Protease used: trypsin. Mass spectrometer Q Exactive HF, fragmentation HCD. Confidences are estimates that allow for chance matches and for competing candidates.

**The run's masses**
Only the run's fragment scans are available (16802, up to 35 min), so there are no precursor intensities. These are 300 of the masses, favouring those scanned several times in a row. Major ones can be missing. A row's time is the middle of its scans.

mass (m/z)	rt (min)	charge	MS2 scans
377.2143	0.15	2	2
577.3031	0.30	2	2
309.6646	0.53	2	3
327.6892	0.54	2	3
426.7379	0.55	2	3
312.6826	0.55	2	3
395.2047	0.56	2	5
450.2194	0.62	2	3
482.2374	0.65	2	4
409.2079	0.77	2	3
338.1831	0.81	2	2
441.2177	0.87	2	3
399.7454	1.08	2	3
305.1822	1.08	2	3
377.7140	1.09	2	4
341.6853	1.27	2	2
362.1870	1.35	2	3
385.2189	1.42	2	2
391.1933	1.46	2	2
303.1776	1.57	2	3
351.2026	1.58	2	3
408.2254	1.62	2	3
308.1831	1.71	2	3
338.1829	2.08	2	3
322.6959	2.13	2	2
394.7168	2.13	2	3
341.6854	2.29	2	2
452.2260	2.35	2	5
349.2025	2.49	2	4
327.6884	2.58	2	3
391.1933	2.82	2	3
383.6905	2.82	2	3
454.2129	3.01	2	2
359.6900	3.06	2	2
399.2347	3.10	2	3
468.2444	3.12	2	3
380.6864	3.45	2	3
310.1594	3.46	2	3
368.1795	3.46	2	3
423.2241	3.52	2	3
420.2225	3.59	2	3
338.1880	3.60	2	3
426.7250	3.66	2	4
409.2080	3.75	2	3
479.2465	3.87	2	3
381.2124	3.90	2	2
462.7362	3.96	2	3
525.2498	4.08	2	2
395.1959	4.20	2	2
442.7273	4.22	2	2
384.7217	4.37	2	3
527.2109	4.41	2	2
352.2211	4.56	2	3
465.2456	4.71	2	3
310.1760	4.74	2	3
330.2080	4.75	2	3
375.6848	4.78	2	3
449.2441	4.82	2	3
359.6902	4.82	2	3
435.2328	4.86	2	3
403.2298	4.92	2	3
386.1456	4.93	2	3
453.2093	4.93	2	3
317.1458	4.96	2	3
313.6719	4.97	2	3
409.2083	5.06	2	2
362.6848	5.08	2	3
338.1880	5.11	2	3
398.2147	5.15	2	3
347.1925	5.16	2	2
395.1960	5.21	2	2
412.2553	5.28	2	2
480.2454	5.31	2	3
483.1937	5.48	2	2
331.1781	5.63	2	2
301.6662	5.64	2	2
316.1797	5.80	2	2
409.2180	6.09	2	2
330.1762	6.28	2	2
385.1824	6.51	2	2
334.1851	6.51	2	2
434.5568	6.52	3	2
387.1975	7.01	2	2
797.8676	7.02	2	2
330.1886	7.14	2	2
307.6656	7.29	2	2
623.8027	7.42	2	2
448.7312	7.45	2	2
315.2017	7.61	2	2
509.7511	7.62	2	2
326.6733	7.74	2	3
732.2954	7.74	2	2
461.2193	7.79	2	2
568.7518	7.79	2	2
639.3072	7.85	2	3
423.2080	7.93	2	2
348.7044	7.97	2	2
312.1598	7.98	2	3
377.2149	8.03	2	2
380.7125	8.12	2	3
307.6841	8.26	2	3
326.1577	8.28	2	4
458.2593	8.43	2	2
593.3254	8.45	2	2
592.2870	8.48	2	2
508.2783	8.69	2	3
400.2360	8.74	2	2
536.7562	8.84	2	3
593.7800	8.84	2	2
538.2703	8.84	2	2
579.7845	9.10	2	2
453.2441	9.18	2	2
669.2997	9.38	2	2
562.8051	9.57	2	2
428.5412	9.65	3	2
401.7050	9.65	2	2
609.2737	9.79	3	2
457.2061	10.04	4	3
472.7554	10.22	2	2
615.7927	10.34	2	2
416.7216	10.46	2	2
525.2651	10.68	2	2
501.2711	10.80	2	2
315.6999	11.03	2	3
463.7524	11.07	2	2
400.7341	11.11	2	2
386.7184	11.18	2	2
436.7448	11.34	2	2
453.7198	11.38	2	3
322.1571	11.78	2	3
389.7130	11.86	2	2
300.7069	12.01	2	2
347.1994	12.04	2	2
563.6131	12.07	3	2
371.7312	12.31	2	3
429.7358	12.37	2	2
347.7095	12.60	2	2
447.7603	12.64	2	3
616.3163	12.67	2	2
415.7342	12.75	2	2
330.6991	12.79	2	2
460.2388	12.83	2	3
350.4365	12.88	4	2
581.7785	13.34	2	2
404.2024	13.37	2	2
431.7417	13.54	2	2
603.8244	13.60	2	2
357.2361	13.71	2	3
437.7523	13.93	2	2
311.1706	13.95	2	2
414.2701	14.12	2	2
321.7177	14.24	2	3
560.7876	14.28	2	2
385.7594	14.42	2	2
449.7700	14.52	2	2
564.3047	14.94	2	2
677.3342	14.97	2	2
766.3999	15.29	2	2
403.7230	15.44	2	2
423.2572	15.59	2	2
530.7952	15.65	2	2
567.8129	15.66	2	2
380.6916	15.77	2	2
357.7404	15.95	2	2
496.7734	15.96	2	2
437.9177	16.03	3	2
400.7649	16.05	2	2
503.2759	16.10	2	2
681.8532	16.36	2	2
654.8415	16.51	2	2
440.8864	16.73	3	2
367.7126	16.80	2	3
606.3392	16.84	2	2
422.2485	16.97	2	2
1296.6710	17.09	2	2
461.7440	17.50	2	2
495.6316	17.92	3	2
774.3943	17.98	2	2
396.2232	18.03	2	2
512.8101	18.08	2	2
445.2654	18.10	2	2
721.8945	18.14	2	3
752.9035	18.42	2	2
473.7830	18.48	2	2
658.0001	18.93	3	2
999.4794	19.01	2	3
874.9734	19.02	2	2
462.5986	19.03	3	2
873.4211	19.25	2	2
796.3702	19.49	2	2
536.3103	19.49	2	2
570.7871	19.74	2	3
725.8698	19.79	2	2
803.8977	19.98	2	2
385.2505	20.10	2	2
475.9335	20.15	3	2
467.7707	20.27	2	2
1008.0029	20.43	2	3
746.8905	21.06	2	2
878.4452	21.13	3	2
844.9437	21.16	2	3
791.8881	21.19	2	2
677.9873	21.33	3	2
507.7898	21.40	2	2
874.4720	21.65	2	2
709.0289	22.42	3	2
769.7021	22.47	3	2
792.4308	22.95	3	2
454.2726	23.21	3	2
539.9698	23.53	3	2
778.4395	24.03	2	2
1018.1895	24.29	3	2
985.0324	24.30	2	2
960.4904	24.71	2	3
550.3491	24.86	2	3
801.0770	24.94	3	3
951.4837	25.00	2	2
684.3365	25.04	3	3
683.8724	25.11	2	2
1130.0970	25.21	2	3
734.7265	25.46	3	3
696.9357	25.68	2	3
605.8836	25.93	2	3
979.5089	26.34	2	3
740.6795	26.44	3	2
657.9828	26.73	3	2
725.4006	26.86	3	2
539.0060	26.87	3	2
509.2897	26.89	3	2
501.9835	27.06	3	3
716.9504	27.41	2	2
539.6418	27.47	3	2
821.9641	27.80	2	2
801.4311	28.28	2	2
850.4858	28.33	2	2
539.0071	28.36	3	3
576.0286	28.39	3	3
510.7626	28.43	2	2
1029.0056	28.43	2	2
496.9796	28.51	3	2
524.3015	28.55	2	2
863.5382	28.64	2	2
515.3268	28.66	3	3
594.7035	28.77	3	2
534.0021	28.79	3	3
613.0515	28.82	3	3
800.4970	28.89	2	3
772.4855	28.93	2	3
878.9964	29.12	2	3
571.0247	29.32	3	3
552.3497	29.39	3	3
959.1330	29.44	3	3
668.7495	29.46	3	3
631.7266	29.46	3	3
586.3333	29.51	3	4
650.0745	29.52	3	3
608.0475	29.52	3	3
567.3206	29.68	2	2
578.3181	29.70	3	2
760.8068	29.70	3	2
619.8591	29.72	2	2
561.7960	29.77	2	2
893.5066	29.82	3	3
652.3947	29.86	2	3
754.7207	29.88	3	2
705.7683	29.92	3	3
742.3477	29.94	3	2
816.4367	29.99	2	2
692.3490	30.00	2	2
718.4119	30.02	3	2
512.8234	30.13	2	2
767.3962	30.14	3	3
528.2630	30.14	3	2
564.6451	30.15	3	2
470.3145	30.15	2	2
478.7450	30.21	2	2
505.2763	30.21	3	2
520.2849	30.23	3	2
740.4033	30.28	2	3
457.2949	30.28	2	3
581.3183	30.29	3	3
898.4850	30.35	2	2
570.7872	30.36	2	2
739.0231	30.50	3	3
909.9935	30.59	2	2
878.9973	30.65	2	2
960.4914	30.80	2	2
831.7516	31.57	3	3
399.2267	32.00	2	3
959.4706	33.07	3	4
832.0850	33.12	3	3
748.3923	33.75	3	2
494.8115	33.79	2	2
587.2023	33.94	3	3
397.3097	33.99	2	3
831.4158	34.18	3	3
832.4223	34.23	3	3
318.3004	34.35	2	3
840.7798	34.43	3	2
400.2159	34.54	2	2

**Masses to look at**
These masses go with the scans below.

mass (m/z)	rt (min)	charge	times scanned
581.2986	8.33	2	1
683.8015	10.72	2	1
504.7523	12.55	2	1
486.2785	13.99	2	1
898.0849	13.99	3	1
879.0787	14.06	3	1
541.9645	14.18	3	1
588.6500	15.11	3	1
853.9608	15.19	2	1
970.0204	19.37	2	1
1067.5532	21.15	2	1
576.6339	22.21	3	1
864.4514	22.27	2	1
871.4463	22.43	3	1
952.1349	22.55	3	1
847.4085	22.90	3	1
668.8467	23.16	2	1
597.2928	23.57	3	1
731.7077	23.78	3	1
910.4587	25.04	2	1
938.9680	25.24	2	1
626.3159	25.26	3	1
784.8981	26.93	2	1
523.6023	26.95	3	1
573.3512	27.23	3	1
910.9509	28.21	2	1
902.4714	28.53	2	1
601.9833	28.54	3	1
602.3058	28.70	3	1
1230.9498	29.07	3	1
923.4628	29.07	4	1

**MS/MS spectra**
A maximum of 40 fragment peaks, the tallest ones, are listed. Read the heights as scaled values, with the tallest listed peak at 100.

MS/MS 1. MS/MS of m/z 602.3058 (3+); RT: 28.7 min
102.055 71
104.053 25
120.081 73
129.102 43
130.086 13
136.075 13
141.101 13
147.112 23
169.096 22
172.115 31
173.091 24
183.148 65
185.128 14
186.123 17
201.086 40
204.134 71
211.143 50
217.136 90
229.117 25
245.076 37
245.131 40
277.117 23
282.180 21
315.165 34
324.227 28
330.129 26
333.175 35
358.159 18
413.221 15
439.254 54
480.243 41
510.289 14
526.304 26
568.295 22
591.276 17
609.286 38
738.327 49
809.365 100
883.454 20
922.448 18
Peptide call: MIAPILDEIAEEFEGK
P(correct): 99%
Explained peaks:
  147.11 y1
  204.13 y2
  333.18 y3
  480.24 y4
  609.29 y5
  738.33 y6
  809.37 y7
  922.45 y8
  245.13 b2
  413.22 b4
  526.30 b5
  883.45 b8
  129.10 y1-H2O
  130.09 y1-NH3
  186.12 y2-H2O
  315.17 y3-H2O
  591.28 y5-H2O
  217.14 a2
  141.10 int(AP-CO)
  169.10 int(AP)
  173.09 int(AE-CO)
  183.15 int(PI-CO)
  185.13 int(IA)
  201.09 int(AE)
  211.14 int(PI)
  229.12 int(LD)
  245.08 int(DE)
  277.12 int(EF)
  282.18 int(IAP)
  324.23 int(PIL)
  330.13 int(AEE)
  358.16 int(LDE)
  439.25 int(PILD)
  568.30 int(PILDE)
  102.06 imm E
  104.05 imm M
  120.08 imm F

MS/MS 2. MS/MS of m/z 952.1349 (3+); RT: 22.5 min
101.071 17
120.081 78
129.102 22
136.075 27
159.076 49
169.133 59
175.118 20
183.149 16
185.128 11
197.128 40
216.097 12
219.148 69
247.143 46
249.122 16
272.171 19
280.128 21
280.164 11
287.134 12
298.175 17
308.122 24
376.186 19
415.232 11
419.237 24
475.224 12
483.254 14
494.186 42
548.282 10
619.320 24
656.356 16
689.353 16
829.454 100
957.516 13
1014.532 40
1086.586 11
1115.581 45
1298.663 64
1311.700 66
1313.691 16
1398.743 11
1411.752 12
Peptide call: FVEPVSGNYFTNTSPVTGQPIAEFPR
P(correct): 99%
Explained peaks:
  175.12 y1
  272.17 y2
  419.24 y3
  548.28 y4
  619.32 y5
  829.45 y7
  415.23 y7(2+)
  957.52 y8
  1014.53 y9
  1115.58 y10
  1311.70 y12
  656.36 y12(2+)
  1398.74 y13
  247.14 b2
  376.19 b3
  219.15 a2
  159.08 int(TG)
  169.13 int(PV-CO)
  185.13 int(IA)
  197.13 int(PV)
  216.10 int(TN)
  249.12 int(FT)
  280.16 int(PVT-H2O)
  287.13 int(TGQ)
  298.18 int(PVT)
  483.25 int(PVTGQ)
  101.07 imm Q
  120.08 imm F
  136.08 imm Y

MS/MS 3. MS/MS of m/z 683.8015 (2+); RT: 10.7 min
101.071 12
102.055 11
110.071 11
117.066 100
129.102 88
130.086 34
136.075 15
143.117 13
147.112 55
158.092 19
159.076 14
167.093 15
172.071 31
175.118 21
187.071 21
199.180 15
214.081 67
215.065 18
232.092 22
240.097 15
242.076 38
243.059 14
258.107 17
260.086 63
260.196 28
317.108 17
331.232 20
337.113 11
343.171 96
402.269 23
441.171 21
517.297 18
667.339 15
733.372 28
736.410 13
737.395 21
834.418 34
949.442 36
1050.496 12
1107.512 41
Peptide call: [Carbamidomethyl]-SDGTDTSEDAALK
P(correct): 65%
Also possible: SD[Carbamidomethyl]GTDTSEDAALK, 5%
Explained peaks for the first candidate:
  147.11 y1
  260.20 y2
  331.23 y3
  402.27 y4
  517.30 y5
  733.37 y7
  834.42 y8
  949.44 y9
  1050.50 y10
  1107.51 y11
  260.09 b2
  317.11 b3
  129.10 y1-H2O
  130.09 y1-NH3
  242.08 b2-H2O
  117.07 a1
  232.09 a2
  159.08 int(GT)
  187.07 int(DA)
  258.11 int(DAA)
  102.06 imm E

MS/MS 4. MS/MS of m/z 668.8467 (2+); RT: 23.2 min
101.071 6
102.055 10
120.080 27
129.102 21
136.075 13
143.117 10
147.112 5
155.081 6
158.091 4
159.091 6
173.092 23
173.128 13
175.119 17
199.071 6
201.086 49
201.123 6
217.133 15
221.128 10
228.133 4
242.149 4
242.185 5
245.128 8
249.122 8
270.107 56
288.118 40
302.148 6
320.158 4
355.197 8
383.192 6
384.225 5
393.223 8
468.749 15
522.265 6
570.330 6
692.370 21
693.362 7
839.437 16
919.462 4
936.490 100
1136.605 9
Peptide call: AESLPFGIEAFR
P(correct): 99%
Explained peaks:
  175.12 y1
  393.22 y3
  522.27 y4
  692.37 y6
  839.44 y7
  936.49 y8
  468.75 y8(2+)
  1136.61 y10
  201.09 b2
  288.12 b3
  158.09 y1-NH3
  919.46 y8-NH3
  270.11 b3-H2O
  383.19 b4-H2O
  173.09 a2
  173.13 int(SL-CO)
  201.12 int(SL)
  217.13 int(PF-CO)
  245.13 int(PF)
  302.15 int(PFG)
  102.06 imm E
  120.08 imm F

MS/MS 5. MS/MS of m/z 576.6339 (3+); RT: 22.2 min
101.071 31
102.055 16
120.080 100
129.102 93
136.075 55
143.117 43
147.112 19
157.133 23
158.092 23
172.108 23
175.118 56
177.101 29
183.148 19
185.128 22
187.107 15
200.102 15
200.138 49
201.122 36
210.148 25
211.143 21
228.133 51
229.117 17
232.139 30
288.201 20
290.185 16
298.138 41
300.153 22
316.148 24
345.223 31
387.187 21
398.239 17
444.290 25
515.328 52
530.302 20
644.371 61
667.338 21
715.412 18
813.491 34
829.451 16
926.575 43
Peptide call: DSIALDLGNNAEAVIGR
P(correct): 99%
Explained peaks:
  175.12 y1
  232.14 y2
  345.22 y3
  444.29 y4
  515.33 y5
  644.37 y6
  715.41 y7
  829.45 y8
  316.15 b3
  387.19 b4
  158.09 y1-NH3
  298.14 b3-H2O
  300.15 int(ALD)
  102.06 imm E

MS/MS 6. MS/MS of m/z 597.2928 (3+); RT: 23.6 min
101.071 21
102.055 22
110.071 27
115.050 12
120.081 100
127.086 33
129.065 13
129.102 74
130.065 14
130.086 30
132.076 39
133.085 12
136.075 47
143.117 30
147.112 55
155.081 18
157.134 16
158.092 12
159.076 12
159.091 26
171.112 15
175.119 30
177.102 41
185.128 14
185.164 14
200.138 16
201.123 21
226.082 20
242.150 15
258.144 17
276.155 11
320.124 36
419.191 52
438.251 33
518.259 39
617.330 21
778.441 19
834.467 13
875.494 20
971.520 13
Peptide call: NQGEGFWHALNFLEK
P(correct): 90%
Explained peaks:
  147.11 y1
  276.16 y2
  834.47 y7
  971.52 y8
  129.10 y1-H2O
  130.09 y1-NH3
  258.14 y2-H2O
  226.08 b2-NH3
  101.07 imm Q
  102.06 imm E
  110.07 imm H
  120.08 imm F
  159.09 imm W

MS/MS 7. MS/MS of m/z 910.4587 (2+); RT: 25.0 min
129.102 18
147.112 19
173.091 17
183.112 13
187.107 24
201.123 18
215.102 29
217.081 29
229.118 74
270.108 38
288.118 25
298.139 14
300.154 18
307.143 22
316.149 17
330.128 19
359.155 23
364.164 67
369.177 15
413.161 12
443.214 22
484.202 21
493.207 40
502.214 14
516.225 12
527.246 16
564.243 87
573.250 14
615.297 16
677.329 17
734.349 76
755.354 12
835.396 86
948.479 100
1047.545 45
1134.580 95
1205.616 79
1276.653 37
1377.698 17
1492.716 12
Peptide call: LDVDTAASVITGIAEGC[Carbamidomethyl]K
P(correct): 99%
Explained peaks:
  147.11 y1
  307.14 y2
  364.16 y3
  493.21 y4
  564.24 y5
  677.33 y6
  734.35 y7
  835.40 y8
  948.48 y9
  1047.55 y10
  1134.58 y11
  1205.62 y12
  1276.65 y13
  1377.70 y14
  1492.72 y15
  229.12 b2
  443.21 b4
  615.30 b6
  129.10 y1-H2O
  755.35 b8-H2O
  201.12 a2
  173.09 int(TA)
  187.11 int(SV)
  215.10 int(DV)
  217.08 int(DT)
  270.11 int(DTA-H2O)
  288.12 int(DTA)
  298.14 int(VDT-H2O)
  316.15 int(VDT)
  330.13 int(DVD)
  359.16 int(DTAA)

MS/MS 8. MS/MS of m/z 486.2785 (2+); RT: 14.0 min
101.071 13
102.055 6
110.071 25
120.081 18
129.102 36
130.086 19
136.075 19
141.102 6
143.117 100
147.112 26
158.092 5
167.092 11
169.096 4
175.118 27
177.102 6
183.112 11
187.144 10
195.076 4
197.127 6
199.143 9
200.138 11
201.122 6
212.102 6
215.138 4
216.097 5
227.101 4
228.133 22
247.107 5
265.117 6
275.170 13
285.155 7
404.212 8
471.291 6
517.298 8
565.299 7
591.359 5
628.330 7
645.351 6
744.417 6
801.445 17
Peptide call: [Carbamidomethyl]-LGVQIEGAK
P(correct): 85%
Explained peaks:
  147.11 y1
  275.17 y3
  404.21 y4
  517.30 y5
  645.35 y6
  744.42 y7
  801.45 y8
  228.13 b2
  129.10 y1-H2O
  130.09 y1-NH3
  201.12 y2-NH3
  628.33 y6-NH3
  143.12 a1
  200.14 a2
  285.16 int(GVQ)
  101.07 imm Q
  102.06 imm E

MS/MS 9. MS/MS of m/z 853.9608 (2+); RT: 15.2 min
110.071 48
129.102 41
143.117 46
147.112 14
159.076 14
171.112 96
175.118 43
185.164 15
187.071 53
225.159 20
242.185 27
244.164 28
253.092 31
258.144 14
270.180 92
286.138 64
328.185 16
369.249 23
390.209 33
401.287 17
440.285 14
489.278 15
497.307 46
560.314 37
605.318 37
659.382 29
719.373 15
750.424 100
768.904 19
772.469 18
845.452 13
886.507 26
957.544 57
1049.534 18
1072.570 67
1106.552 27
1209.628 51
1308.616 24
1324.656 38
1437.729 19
Peptide call: AVVLDHDANIVAVSQR
P(correct): 99%
Explained peaks:
  175.12 y1
  390.21 y3
  489.28 y4
  560.31 y5
  659.38 y6
  772.47 y7
  886.51 y8
  957.54 y9
  1072.57 y10
  1209.63 y11
  605.32 y11(2+)
  1324.66 y12
  1437.73 y13
  719.37 y13(2+)
  768.90 y14(2+)
  171.11 b2
  270.18 b3
  143.12 a2
  242.19 a3
  845.45 prec-NH3(2+)
  159.08 int(DA-CO)
  187.07 int(DA)
  253.09 int(DH)
  258.14 int(AVS)
  328.19 int(VLD)
  110.07 imm H

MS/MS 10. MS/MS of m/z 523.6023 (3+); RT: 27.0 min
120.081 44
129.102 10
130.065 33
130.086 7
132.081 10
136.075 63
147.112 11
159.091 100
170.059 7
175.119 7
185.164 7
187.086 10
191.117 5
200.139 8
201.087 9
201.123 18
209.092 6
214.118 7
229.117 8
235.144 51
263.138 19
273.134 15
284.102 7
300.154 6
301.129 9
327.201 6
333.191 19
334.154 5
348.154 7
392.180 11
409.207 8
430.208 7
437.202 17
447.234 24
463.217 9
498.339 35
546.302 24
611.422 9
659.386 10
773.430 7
Peptide call: YVEAFWNLVNWK
P(correct): 99%
Explained peaks:
  147.11 y1
  333.19 y2
  447.23 y3
  546.30 y4
  659.39 y5
  773.43 y6
  263.14 b2
  392.18 b3
  463.22 b4
  129.10 y1-H2O
  130.09 y1-NH3
  430.21 y3-NH3
  235.14 a2
  201.09 int(EA)
  201.12 int(VE-CO)
  214.12 int(VN)
  229.12 int(VE)
  273.13 int(WN-CO)
  300.15 int(VEA)
  301.13 int(WN)
  327.20 int(NLV)
  334.15 int(FW)
  348.15 int(EAF)
  120.08 imm F
  136.08 imm Y
  159.09 imm W

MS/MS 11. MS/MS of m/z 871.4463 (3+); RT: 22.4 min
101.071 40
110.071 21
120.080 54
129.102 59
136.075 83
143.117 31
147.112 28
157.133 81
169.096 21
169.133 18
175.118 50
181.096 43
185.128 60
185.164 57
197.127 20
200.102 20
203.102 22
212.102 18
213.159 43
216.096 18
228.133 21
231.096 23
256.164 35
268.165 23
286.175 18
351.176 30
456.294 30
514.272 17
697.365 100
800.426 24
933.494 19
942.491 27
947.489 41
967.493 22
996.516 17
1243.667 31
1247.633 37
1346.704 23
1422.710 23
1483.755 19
Peptide call: ALTEQANTLWHVSNVFTNEPALR via the M+1 peak
P(correct): 90%
Explained peaks:
  175.12 y1
  456.29 y4
  800.43 y7
  947.49 y8
  1247.63 y11
  1346.70 y12
  1483.76 y13
  185.13 b2
  286.18 b3
  942.49 b9
  933.49 y16-H2O(2+)
  268.17 b3-H2O
  157.13 a2
  101.07 imm Q
  110.07 imm H
  120.08 imm F

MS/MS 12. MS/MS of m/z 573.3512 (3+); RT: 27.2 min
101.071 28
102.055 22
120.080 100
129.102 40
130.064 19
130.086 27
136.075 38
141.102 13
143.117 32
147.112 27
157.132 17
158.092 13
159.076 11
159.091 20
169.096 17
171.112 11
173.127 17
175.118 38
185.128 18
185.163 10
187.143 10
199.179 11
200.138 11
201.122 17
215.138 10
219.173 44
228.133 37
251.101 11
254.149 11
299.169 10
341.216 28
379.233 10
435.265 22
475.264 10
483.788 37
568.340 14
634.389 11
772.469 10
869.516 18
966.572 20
Peptide call: VQILNLAPPAIIAAWK
P(correct): 99%
Explained peaks:
  147.11 y1
  475.26 y4
  772.47 y7
  869.52 y8
  435.27 y8(2+)
  966.57 y9
  483.79 y9(2+)
  228.13 b2
  341.22 b3
  568.34 b5
  129.10 y1-H2O
  130.09 y1-NH3
  200.14 a2
  299.17 int(NLA)
  379.23 int(LAPP)
  101.07 imm Q
  159.09 imm W

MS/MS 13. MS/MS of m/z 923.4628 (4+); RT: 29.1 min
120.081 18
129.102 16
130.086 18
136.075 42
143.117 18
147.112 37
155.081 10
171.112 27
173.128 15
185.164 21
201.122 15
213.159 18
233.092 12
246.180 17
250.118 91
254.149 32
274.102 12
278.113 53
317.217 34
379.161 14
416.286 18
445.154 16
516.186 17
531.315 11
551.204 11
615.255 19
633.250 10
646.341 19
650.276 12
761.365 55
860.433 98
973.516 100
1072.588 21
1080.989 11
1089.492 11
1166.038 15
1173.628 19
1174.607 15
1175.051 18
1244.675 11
Peptide call: NYTGDVLNFETATELLHDSGVAVATVLVDDDVAVK
P(correct): 99%
Explained peaks:
  147.11 y1
  246.18 y2
  317.22 y3
  416.29 y4
  531.32 y5
  646.34 y6
  761.37 y7
  860.43 y8
  973.52 y9
  1072.59 y10
  1173.63 y11
  1244.68 y12
  278.11 b2
  379.16 b3
  551.20 b5
  650.28 b6
  1089.49 b20(2+)
  129.10 y1-H2O
  130.09 y1-NH3
  1174.61 y23-H2O(2+)
  633.25 b6-NH3
  1080.99 b20-NH3(2+)
  1166.04 b22-NH3(2+)
  250.12 a2
  143.12 int(VA-CO)
  171.11 int(VA)
  173.13 int(TV-CO)
  185.16 int(VL-CO)
  201.12 int(TV)
  213.16 int(VL)
  274.10 int(TGD)
  445.15 int(VDDD)
  120.08 imm F
  136.08 imm Y

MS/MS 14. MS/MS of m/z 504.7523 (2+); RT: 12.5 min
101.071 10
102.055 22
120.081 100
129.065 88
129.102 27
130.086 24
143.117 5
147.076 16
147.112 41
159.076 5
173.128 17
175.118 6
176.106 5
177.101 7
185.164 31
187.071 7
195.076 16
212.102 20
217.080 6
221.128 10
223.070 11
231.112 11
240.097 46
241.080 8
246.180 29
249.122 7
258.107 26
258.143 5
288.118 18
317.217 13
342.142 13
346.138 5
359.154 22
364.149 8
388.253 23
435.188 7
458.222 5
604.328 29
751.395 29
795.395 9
Peptide call: EQFTDAAVK
P(correct): 99%
Explained peaks:
  147.11 y1
  246.18 y2
  317.22 y3
  388.25 y4
  604.33 y6
  751.40 y7
  258.11 b2
  129.10 y1-H2O
  130.09 y1-NH3
  240.10 b2-H2O
  241.08 b2-NH3
  102.06 a1
  159.08 int(DA-CO)
  187.07 int(DA)
  217.08 int(TD)
  221.13 int(FT-CO)
  231.11 int(FT-H2O)
  249.12 int(FT)
  288.12 int(TDA)
  346.14 int(FTD-H2O)
  359.15 int(TDAA)
  364.15 int(FTD)
  435.19 int(FTDA)
  101.07 imm Q
  120.08 imm F

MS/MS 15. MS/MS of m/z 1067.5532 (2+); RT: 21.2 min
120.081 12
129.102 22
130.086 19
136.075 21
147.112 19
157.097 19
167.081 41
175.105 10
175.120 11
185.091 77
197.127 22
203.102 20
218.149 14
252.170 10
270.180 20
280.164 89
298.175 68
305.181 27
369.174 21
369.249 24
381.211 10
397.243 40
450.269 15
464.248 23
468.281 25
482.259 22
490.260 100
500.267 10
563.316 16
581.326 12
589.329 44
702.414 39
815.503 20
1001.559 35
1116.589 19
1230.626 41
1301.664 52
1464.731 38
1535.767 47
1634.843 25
Peptide call: TTPSIVAYANDGEILVGQSAK
P(correct): 99%
Explained peaks:
  147.11 y1
  218.15 y2
  305.18 y3
  490.26 y5
  589.33 y6
  702.41 y7
  815.50 y8
  1001.56 y10
  1116.59 y11
  1230.63 y12
  1301.66 y13
  1464.73 y14
  1535.77 y15
  1634.84 y16
  203.10 b2
  500.27 b5
  129.10 y1-H2O
  130.09 y1-NH3
  185.09 b2-H2O
  369.17 b4-H2O
  482.26 b5-H2O
  581.33 b6-H2O
  175.11 a2
  157.10 int(VG)
  270.18 int(LVG)
  280.16 int(PSI-H2O)
  298.18 int(PSI)
  397.24 int(PSIV)
  468.28 int(PSIVA)
  136.08 imm Y

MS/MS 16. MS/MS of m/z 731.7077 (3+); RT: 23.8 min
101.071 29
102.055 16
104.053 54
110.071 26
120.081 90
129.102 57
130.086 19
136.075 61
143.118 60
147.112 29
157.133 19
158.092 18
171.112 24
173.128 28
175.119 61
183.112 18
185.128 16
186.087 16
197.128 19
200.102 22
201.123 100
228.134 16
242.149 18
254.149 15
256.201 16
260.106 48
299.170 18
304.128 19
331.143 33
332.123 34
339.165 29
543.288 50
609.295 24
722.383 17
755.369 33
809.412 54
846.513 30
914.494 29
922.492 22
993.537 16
Peptide call: AGMAVGLAGLFLEAHPDPNNAK
P(correct): 60%
Explained peaks:
  147.11 y1
  543.29 y5
  755.37 y7
  260.11 b3
  331.14 b4
  129.10 y1-H2O
  130.09 y1-NH3
  201.12 y2-NH3
  101.07 a2
  228.13 int(AVG)
  242.15 int(GLA)
  299.17 int(GLAG)
  102.06 imm E
  104.05 imm M
  110.07 imm H
  120.08 imm F

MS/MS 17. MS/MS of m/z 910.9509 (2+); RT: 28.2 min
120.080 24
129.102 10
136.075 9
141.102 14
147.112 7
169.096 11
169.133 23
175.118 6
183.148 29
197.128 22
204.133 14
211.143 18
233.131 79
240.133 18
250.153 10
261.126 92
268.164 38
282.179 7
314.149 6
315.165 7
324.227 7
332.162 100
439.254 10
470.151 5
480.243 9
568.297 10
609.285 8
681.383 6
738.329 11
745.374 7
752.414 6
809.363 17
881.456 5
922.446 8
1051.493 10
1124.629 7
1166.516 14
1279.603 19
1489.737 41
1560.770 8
Against scan 1, the neutral mass is about 15.99 Da heavier. Recurring here: that scan's y1, y2, y4, y5, y6, y7 and y8. Shifted by that mass: that scan's b2 to 261.13.
Peptide call: M[Oxidation]IAPILDEIAEEFEGK
P(correct): 99%
Explained peaks:
  147.11 y1
  204.13 y2
  480.24 y4
  609.29 y5
  738.33 y6
  809.36 y7
  922.45 y8
  1051.49 y9
  1166.52 y10
  1279.60 y11
  1489.74 y13
  745.37 y13(2+)
  1560.77 y14
  261.13 b2
  332.16 b3
  129.10 y1-H2O
  315.17 y3-H2O
  197.13 b2-CH4SO
  268.16 b3-CH4SO
  314.15 b3-H2O
  233.13 a2
  141.10 int(AP-CO)
  169.10 int(AP)
  183.15 int(PI-CO)
  211.14 int(PI)
  282.18 int(IAP)
  324.23 int(PIL)
  439.25 int(PILD)
  568.30 int(PILDE)
  681.38 int(PILDEI)
  120.08 imm F

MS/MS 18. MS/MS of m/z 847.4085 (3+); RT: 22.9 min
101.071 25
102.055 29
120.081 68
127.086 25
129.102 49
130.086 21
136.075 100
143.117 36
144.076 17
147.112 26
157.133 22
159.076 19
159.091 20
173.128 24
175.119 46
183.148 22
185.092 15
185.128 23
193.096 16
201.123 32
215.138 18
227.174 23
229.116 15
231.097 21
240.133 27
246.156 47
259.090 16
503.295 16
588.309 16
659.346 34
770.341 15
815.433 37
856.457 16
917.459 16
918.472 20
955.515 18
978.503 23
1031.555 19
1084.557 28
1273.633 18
Peptide call: LRDN[Deamidated]GVTVVEYAEDYGVAVEQGR
P(correct): 80%
Explained peaks:
  175.12 y1
  588.31 y5
  659.35 y6
  815.43 y8
  978.50 y9
  856.46 b8
  955.52 b9
  1084.56 b10
  127.09 b2-NH3(2+)
  101.07 imm Q
  102.06 imm E
  136.08 imm Y

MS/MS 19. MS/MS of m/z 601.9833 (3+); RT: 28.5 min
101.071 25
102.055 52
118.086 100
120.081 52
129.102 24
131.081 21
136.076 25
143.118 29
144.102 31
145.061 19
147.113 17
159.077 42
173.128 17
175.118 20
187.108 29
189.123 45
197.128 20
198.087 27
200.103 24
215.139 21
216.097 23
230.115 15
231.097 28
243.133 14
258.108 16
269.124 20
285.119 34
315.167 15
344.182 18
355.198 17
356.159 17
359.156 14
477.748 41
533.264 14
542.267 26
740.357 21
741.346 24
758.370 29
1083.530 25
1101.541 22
Peptide call: QASITQELTEIVSGASAV
P(correct): 90%
Explained peaks:
  118.09 y1
  189.12 y2
  200.10 b2
  758.37 b7
  1101.54 b10
  269.12 b3-H2O
  740.36 b7-H2O
  741.35 b7-NH3
  1083.53 b10-H2O
  101.07 a1
  198.09 int(SGA-H2O)
  216.10 int(SGA)
  230.12 int(ASA)
  315.17 int(VSGA)
  344.18 int(ELT)
  359.16 int(TQE)
  102.06 imm E

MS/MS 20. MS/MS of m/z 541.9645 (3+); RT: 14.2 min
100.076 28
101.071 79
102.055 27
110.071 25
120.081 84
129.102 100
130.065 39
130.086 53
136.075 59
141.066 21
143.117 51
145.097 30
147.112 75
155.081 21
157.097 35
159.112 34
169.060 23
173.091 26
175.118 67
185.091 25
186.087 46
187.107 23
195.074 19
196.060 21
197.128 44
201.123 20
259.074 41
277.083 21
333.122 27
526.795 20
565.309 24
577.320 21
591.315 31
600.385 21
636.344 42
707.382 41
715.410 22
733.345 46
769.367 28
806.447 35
Peptide call: ATGQLGQSH[Carbamidomethyl]LLSQVK
P(correct): 35%
Explained peaks:
  147.11 y1
  577.32 y10(2+)
  173.09 b2
  129.10 y1-H2O
  130.09 y1-NH3
  155.08 b2-H2O
  145.10 a2
  101.07 imm Q
  110.07 imm H

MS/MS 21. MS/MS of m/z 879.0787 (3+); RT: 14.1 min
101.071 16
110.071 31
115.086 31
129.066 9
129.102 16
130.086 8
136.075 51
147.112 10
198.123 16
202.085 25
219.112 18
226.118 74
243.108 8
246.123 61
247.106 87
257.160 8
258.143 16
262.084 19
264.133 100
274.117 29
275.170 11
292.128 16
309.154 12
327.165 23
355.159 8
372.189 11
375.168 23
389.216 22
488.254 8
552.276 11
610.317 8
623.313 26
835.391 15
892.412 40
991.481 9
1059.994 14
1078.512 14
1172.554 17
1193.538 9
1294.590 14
Peptide call: QYPQTTTVVEGHTDSVGPDAYNQK
P(correct): 99%
Explained peaks:
  147.11 y1
  275.17 y2
  389.22 y3
  552.28 y4
  623.31 y5
  835.39 y7
  892.41 y8
  991.48 y9
  1078.51 y10
  1193.54 y11
  1294.59 y12
  1059.99 y20(2+)
  1172.55 y22(2+)
  292.13 b2
  129.10 y1-H2O
  130.09 y1-NH3
  257.16 y2-H2O
  258.14 y2-NH3
  372.19 y3-NH3
  274.12 b2-H2O
  101.07 a1
  264.13 a2
  198.12 int(PQ-CO)
  226.12 int(PQ)
  243.11 int(NQ)
  309.15 int(PQT-H2O)
  327.17 int(PQT)
  110.07 imm H
  136.08 imm Y

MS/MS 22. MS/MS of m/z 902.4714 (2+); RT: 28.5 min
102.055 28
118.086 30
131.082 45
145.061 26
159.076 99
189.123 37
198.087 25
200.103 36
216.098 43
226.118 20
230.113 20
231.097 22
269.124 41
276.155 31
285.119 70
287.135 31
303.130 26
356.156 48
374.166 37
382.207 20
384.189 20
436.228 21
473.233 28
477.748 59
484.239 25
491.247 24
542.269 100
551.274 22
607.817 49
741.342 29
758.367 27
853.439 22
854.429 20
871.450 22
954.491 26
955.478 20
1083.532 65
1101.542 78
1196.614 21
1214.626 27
Same neutral mass as scan 19, in a different charge state and at about the same time. The peaks in common include that scan's b2, b7, b10, y1 and y2.
Peptide call: QASITQELTEIVSGASAV
P(correct): 99%
Explained peaks:
  118.09 y1
  189.12 y2
  276.16 y3
  491.25 y6
  200.10 b2
  287.14 b3
  758.37 b7
  871.45 b8
  1101.54 b10
  1214.63 b11
  473.23 y6-H2O
  269.12 b3-H2O
  382.21 b4-H2O
  484.24 b5-NH3
  741.34 b7-NH3
  853.44 b8-H2O
  854.43 b8-NH3
  954.49 b9-H2O
  955.48 b9-NH3
  1083.53 b10-H2O
  1196.61 b11-H2O
  131.08 int(AS-CO)
  145.06 int(SG)
  159.08 int(AS)
  198.09 int(SGA-H2O)
  216.10 int(SGA)
  230.11 int(TQ)
  231.10 int(TE)
  303.13 int(SGAS)
  102.06 imm E

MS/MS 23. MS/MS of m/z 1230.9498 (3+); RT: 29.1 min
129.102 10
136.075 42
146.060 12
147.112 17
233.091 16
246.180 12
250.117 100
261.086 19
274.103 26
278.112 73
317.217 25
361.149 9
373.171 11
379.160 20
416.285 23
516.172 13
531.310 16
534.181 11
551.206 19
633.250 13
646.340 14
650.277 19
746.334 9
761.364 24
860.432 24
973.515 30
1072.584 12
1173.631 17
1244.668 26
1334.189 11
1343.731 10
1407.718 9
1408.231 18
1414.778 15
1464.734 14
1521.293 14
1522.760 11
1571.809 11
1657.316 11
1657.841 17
Same neutral mass as scan 13, in a different charge state and at about the same time. Shared peaks include scan 13's y5, y6, y7, y8, y9, y10, y11 and y12.
Peptide call: NYTGDVLNFETATELLHDSGVAVATVLVDDDVAVK
P(correct): 99%
Explained peaks:
  147.11 y1
  246.18 y2
  317.22 y3
  416.29 y4
  531.31 y5
  646.34 y6
  761.36 y7
  860.43 y8
  973.52 y9
  1072.58 y10
  1173.63 y11
  1244.67 y12
  1343.73 y13
  1414.78 y14
  1334.19 y26(2+)
  1407.72 y27(2+)
  1464.73 y28(2+)
  1521.29 y29(2+)
  278.11 b2
  379.16 b3
  551.21 b5
  650.28 b6
  129.10 y1-H2O
  261.09 b2-NH3
  361.15 b3-H2O
  534.18 b5-NH3
  633.25 b6-NH3
  746.33 b7-NH3
  250.12 a2
  274.10 int(TGD)
  373.17 int(TGDV)
  136.08 imm Y
  1408.23 y27(2+) iso1

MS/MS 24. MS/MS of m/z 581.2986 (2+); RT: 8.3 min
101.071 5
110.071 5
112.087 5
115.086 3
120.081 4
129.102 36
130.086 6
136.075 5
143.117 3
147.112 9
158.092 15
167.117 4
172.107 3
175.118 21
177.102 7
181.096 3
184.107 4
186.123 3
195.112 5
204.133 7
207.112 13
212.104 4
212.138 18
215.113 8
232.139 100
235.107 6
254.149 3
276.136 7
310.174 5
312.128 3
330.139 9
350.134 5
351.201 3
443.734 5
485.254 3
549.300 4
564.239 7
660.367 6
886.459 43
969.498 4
Peptide call: KM[Oxidation]PETGEVVR
P(correct): 90%
Explained peaks:
  175.12 y1
  660.37 y6
  886.46 y8
  443.73 y8(2+)
  276.14 b2
  158.09 y1-NH3
  969.50 y9-CH4SO
  212.14 b2-CH4SO
  549.30 prec-CH4SO(2+)
  112.09 imm R-NH3

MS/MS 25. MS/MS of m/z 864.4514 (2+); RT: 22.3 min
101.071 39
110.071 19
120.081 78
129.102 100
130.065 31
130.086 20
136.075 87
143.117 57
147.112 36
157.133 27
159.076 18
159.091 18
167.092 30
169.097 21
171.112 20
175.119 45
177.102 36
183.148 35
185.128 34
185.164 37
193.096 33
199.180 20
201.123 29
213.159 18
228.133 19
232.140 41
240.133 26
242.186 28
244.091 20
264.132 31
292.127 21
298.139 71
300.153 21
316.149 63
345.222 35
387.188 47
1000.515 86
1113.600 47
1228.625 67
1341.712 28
The same neutral mass as scan 5, in a different charge state and at about the same time. Recurring here: that scan's b3, b4, y1, y2 and y3.
Peptide call: DSIALDLGNNAEAVIGR
P(correct): 99%
Explained peaks:
  175.12 y1
  232.14 y2
  345.22 y3
  1000.52 y10
  1113.60 y11
  1228.63 y12
  1341.71 y13
  316.15 b3
  387.19 b4
  298.14 b3-H2O
  300.15 int(ALD)

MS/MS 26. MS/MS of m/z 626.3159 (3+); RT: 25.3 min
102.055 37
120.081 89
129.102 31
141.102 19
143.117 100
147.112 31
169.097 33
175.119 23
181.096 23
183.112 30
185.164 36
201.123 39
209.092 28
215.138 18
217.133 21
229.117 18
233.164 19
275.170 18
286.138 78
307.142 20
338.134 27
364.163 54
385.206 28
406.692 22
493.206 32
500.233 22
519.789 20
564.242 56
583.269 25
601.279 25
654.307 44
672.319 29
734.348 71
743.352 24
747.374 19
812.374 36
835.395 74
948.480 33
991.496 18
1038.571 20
Against scan 7, the neutral mass is about 57.02 Da heavier. The peaks in common include that scan's y1, y2, y3, y4, y5, y7, y8 and y9. Shifted by that mass: scan 7's b2 to 286.14, b4 to 500.23, b6 to 672.32.
Peptide call: [Carbamidomethyl]-LDVDTAASVITGIAEGC[Carbamidomethyl]K
P(correct): 70%
Explained peaks:
  147.11 y1
  307.14 y2
  364.16 y3
  493.21 y4
  564.24 y5
  734.35 y7
  835.40 y8
  948.48 y9
  286.14 b2
  385.21 b3
  500.23 b4
  601.28 b5
  672.32 b6
  743.35 b7
  129.10 y1-H2O
  583.27 b5-H2O
  654.31 b6-H2O
  812.37 b8-H2O
  143.12 a1
  215.14 int(IT)
  102.06 imm E

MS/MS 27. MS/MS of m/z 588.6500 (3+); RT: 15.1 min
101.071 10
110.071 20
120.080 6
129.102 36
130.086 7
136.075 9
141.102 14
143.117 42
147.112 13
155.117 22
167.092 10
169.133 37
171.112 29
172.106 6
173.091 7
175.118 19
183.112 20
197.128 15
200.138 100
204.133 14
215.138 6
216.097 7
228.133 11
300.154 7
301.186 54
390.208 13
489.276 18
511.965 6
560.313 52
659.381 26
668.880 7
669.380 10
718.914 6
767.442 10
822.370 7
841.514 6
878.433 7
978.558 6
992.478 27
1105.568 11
Relative to scan 9, this peptide measures about 57.02 Da heavier. Recurring here: that scan's b2, y1, y3, y4, y5 and y6.
Peptide call: AVVLDH[Carbamidomethyl]DANIVAVSQR
P(correct): 55%
Also possible: [Carbamidomethyl]-AVVLDHDANIVAVSQR, 10%
Explained peaks for the first candidate:
  175.12 y1
  390.21 y3
  489.28 y4
  560.31 y5
  659.38 y6
  171.11 b2
  878.43 b8
  992.48 b9
  1105.57 b10
  143.12 a2
  101.07 imm Q
  110.07 imm H

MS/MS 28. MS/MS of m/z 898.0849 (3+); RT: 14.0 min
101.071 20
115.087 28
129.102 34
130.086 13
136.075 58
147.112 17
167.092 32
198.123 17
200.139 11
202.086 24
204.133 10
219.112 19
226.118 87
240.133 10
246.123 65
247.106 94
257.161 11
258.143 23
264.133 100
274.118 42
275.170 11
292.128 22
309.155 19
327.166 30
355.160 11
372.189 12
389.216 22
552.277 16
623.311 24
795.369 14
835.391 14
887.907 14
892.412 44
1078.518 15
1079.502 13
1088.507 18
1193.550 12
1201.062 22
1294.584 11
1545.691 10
Compared with scan 21, the neutral mass is about 57.02 Da heavier. Shared peaks include scan 21's y3, y4, y5, y7, y8, y10, y11 and y12. Shifted by that mass, divided by the ion's charge: that scan's y20(2+) to 1088.51, y22(2+) to 1201.06.
Peptide call: QYPQTTTVVEGH[Carbamidomethyl]TDSVGPDAYNQK
P(correct): 70%
Explained peaks:
  147.11 y1
  275.17 y2
  389.22 y3
  552.28 y4
  623.31 y5
  835.39 y7
  892.41 y8
  1078.52 y10
  1193.55 y11
  1294.58 y12
  1545.69 y14
  1088.51 y20(2+)
  1201.06 y22(2+)
  292.13 b2
  129.10 y1-H2O
  130.09 y1-NH3
  257.16 y2-H2O
  258.14 y2-NH3
  372.19 y3-NH3
  1079.50 y20-H2O(2+)
  274.12 b2-H2O
  101.07 a1
  264.13 a2
  198.12 int(PQ-CO)
  226.12 int(PQ)
  309.16 int(PQT-H2O)
  327.17 int(PQT)
  136.08 imm Y

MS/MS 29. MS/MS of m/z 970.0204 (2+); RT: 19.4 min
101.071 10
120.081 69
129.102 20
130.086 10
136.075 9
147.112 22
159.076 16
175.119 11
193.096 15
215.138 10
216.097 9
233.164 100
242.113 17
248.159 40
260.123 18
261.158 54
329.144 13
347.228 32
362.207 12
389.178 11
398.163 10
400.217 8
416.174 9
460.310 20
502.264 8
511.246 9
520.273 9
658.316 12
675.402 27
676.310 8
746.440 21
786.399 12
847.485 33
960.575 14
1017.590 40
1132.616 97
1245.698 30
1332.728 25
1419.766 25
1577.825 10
Peptide call: FITGTSSLN[Deamidated]GLTASQIVTK
P(correct): 99%
Explained peaks:
  147.11 y1
  248.16 y2
  347.23 y3
  460.31 y4
  675.40 y6
  746.44 y7
  847.49 y8
  960.58 y9
  1017.59 y10
  1132.62 y11
  1245.70 y12
  1332.73 y13
  1419.77 y14
  1577.83 y16
  261.16 b2
  362.21 b3
  520.27 b5
  129.10 y1-H2O
  130.09 y1-NH3
  502.26 b5-H2O
  233.16 a2
  159.08 int(TG)
  215.14 int(IT)
  216.10 int(SQ)
  242.11 int(TGT-H2O)
  260.12 int(TGT)
  400.22 int(ASQI)
  101.07 imm Q
  120.08 imm F

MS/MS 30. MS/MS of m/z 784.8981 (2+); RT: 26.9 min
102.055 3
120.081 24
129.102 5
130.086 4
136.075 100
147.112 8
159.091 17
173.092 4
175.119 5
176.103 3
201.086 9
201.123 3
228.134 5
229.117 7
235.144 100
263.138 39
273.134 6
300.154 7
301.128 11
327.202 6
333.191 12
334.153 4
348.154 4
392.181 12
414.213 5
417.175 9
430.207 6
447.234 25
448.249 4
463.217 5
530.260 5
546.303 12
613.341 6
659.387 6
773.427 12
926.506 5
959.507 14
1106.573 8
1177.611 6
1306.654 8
The same neutral mass as scan 10, at another charge and at about the same time. Shared peaks include scan 10's b3, b4, y1, y2, y3, y4, y5 and y6.
Peptide call: YVEAFWNLVNWK
P(correct): 99%
Explained peaks:
  147.11 y1
  333.19 y2
  447.23 y3
  546.30 y4
  659.39 y5
  773.43 y6
  959.51 y7
  1106.57 y8
  1177.61 y9
  1306.65 y10
  263.14 b2
  392.18 b3
  463.22 b4
  129.10 y1-H2O
  130.09 y1-NH3
  430.21 y3-NH3
  235.14 a2
  173.09 int(EA-CO)
  201.09 int(EA)
  201.12 int(VE-CO)
  228.13 int(NL)
  229.12 int(VE)
  273.13 int(WN-CO)
  300.15 int(VEA)
  301.13 int(WN)
  327.20 int(NLV)
  334.15 int(FW)
  348.15 int(EAF)
  414.21 int(WNL)
  102.06 imm E
  120.08 imm F
  136.08 imm Y
  159.09 imm W

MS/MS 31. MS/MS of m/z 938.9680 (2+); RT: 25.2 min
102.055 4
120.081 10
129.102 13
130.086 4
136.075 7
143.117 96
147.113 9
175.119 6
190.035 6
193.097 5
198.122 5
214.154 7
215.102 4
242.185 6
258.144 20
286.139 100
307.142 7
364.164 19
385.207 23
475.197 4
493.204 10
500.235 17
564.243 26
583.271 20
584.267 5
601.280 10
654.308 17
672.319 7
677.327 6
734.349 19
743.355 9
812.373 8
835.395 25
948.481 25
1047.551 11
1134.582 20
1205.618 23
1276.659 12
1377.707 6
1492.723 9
Relative to scan 7, the neutral mass is about 57.02 Da heavier. Recurring here: that scan's y8, y9, y10, y11, y12, y13, y14 and y15. Moved by the same mass: scan 7's b2 to 286.14, b4 to 500.24, b6 to 672.32.
Peptide call: [Carbamidomethyl]-LDVDTAASVITGIAEGC[Carbamidomethyl]K
P(correct): 70%
Explained peaks:
  147.11 y1
  307.14 y2
  364.16 y3
  493.20 y4
  564.24 y5
  677.33 y6
  734.35 y7
  835.40 y8
  948.48 y9
  1047.55 y10
  1134.58 y11
  1205.62 y12
  1276.66 y13
  1377.71 y14
  1492.72 y15
  286.14 b2
  385.21 b3
  500.24 b4
  601.28 b5
  672.32 b6
  743.36 b7
  129.10 y1-H2O
  130.09 y1-NH3
  475.20 y4-H2O
  583.27 b5-H2O
  654.31 b6-H2O
  812.37 b8-H2O
  143.12 a1
  258.14 a2
  215.10 int(DV)
  102.06 imm E

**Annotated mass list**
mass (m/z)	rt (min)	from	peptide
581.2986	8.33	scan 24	KM[Oxidation]PETGEVVR
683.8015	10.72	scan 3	[Carbamidomethyl]-SDGTDTSEDAALK (uncertain)
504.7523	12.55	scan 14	EQFTDAAVK
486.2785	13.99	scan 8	[Carbamidomethyl]-LGVQIEGAK
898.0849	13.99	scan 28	QYPQTTTVVEGH[Carbamidomethyl]TDSVGPDAYNQK (uncertain)
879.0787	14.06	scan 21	QYPQTTTVVEGHTDSVGPDAYNQK
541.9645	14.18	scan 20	ATGQLGQSH[Carbamidomethyl]LLSQVK (only a guess)
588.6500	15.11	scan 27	AVVLDH[Carbamidomethyl]DANIVAVSQR (uncertain)
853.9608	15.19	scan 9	AVVLDHDANIVAVSQR
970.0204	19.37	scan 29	FITGTSSLN[Deamidated]GLTASQIVTK
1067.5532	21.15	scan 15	TTPSIVAYANDGEILVGQSAK
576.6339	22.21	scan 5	DSIALDLGNNAEAVIGR
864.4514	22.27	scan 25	DSIALDLGNNAEAVIGR
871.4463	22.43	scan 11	ALTEQANTLWHVSNVFTNEPALR via the M+1 peak
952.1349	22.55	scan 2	FVEPVSGNYFTNTSPVTGQPIAEFPR
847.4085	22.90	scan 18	LRDN[Deamidated]GVTVVEYAEDYGVAVEQGR (uncertain)
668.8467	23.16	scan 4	AESLPFGIEAFR
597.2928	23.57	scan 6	NQGEGFWHALNFLEK
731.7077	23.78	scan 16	AGMAVGLAGLFLEAHPDPNNAK (uncertain)
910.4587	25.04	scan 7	LDVDTAASVITGIAEGC[Carbamidomethyl]K
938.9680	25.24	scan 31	[Carbamidomethyl]-LDVDTAASVITGIAEGC[Carbamidomethyl]K (uncertain)
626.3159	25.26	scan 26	[Carbamidomethyl]-LDVDTAASVITGIAEGC[Carbamidomethyl]K (uncertain)
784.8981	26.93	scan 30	YVEAFWNLVNWK
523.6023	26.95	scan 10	YVEAFWNLVNWK
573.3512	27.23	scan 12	VQILNLAPPAIIAAWK
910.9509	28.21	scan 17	M[Oxidation]IAPILDEIAEEFEGK
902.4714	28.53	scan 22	QASITQELTEIVSGASAV
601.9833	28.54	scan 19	QASITQELTEIVSGASAV
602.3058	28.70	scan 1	MIAPILDEIAEEFEGK
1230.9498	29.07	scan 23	NYTGDVLNFETATELLHDSGVAVATVLVDDDVAVK
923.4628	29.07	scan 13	NYTGDVLNFETATELLHDSGVAVATVLVDDDVAVK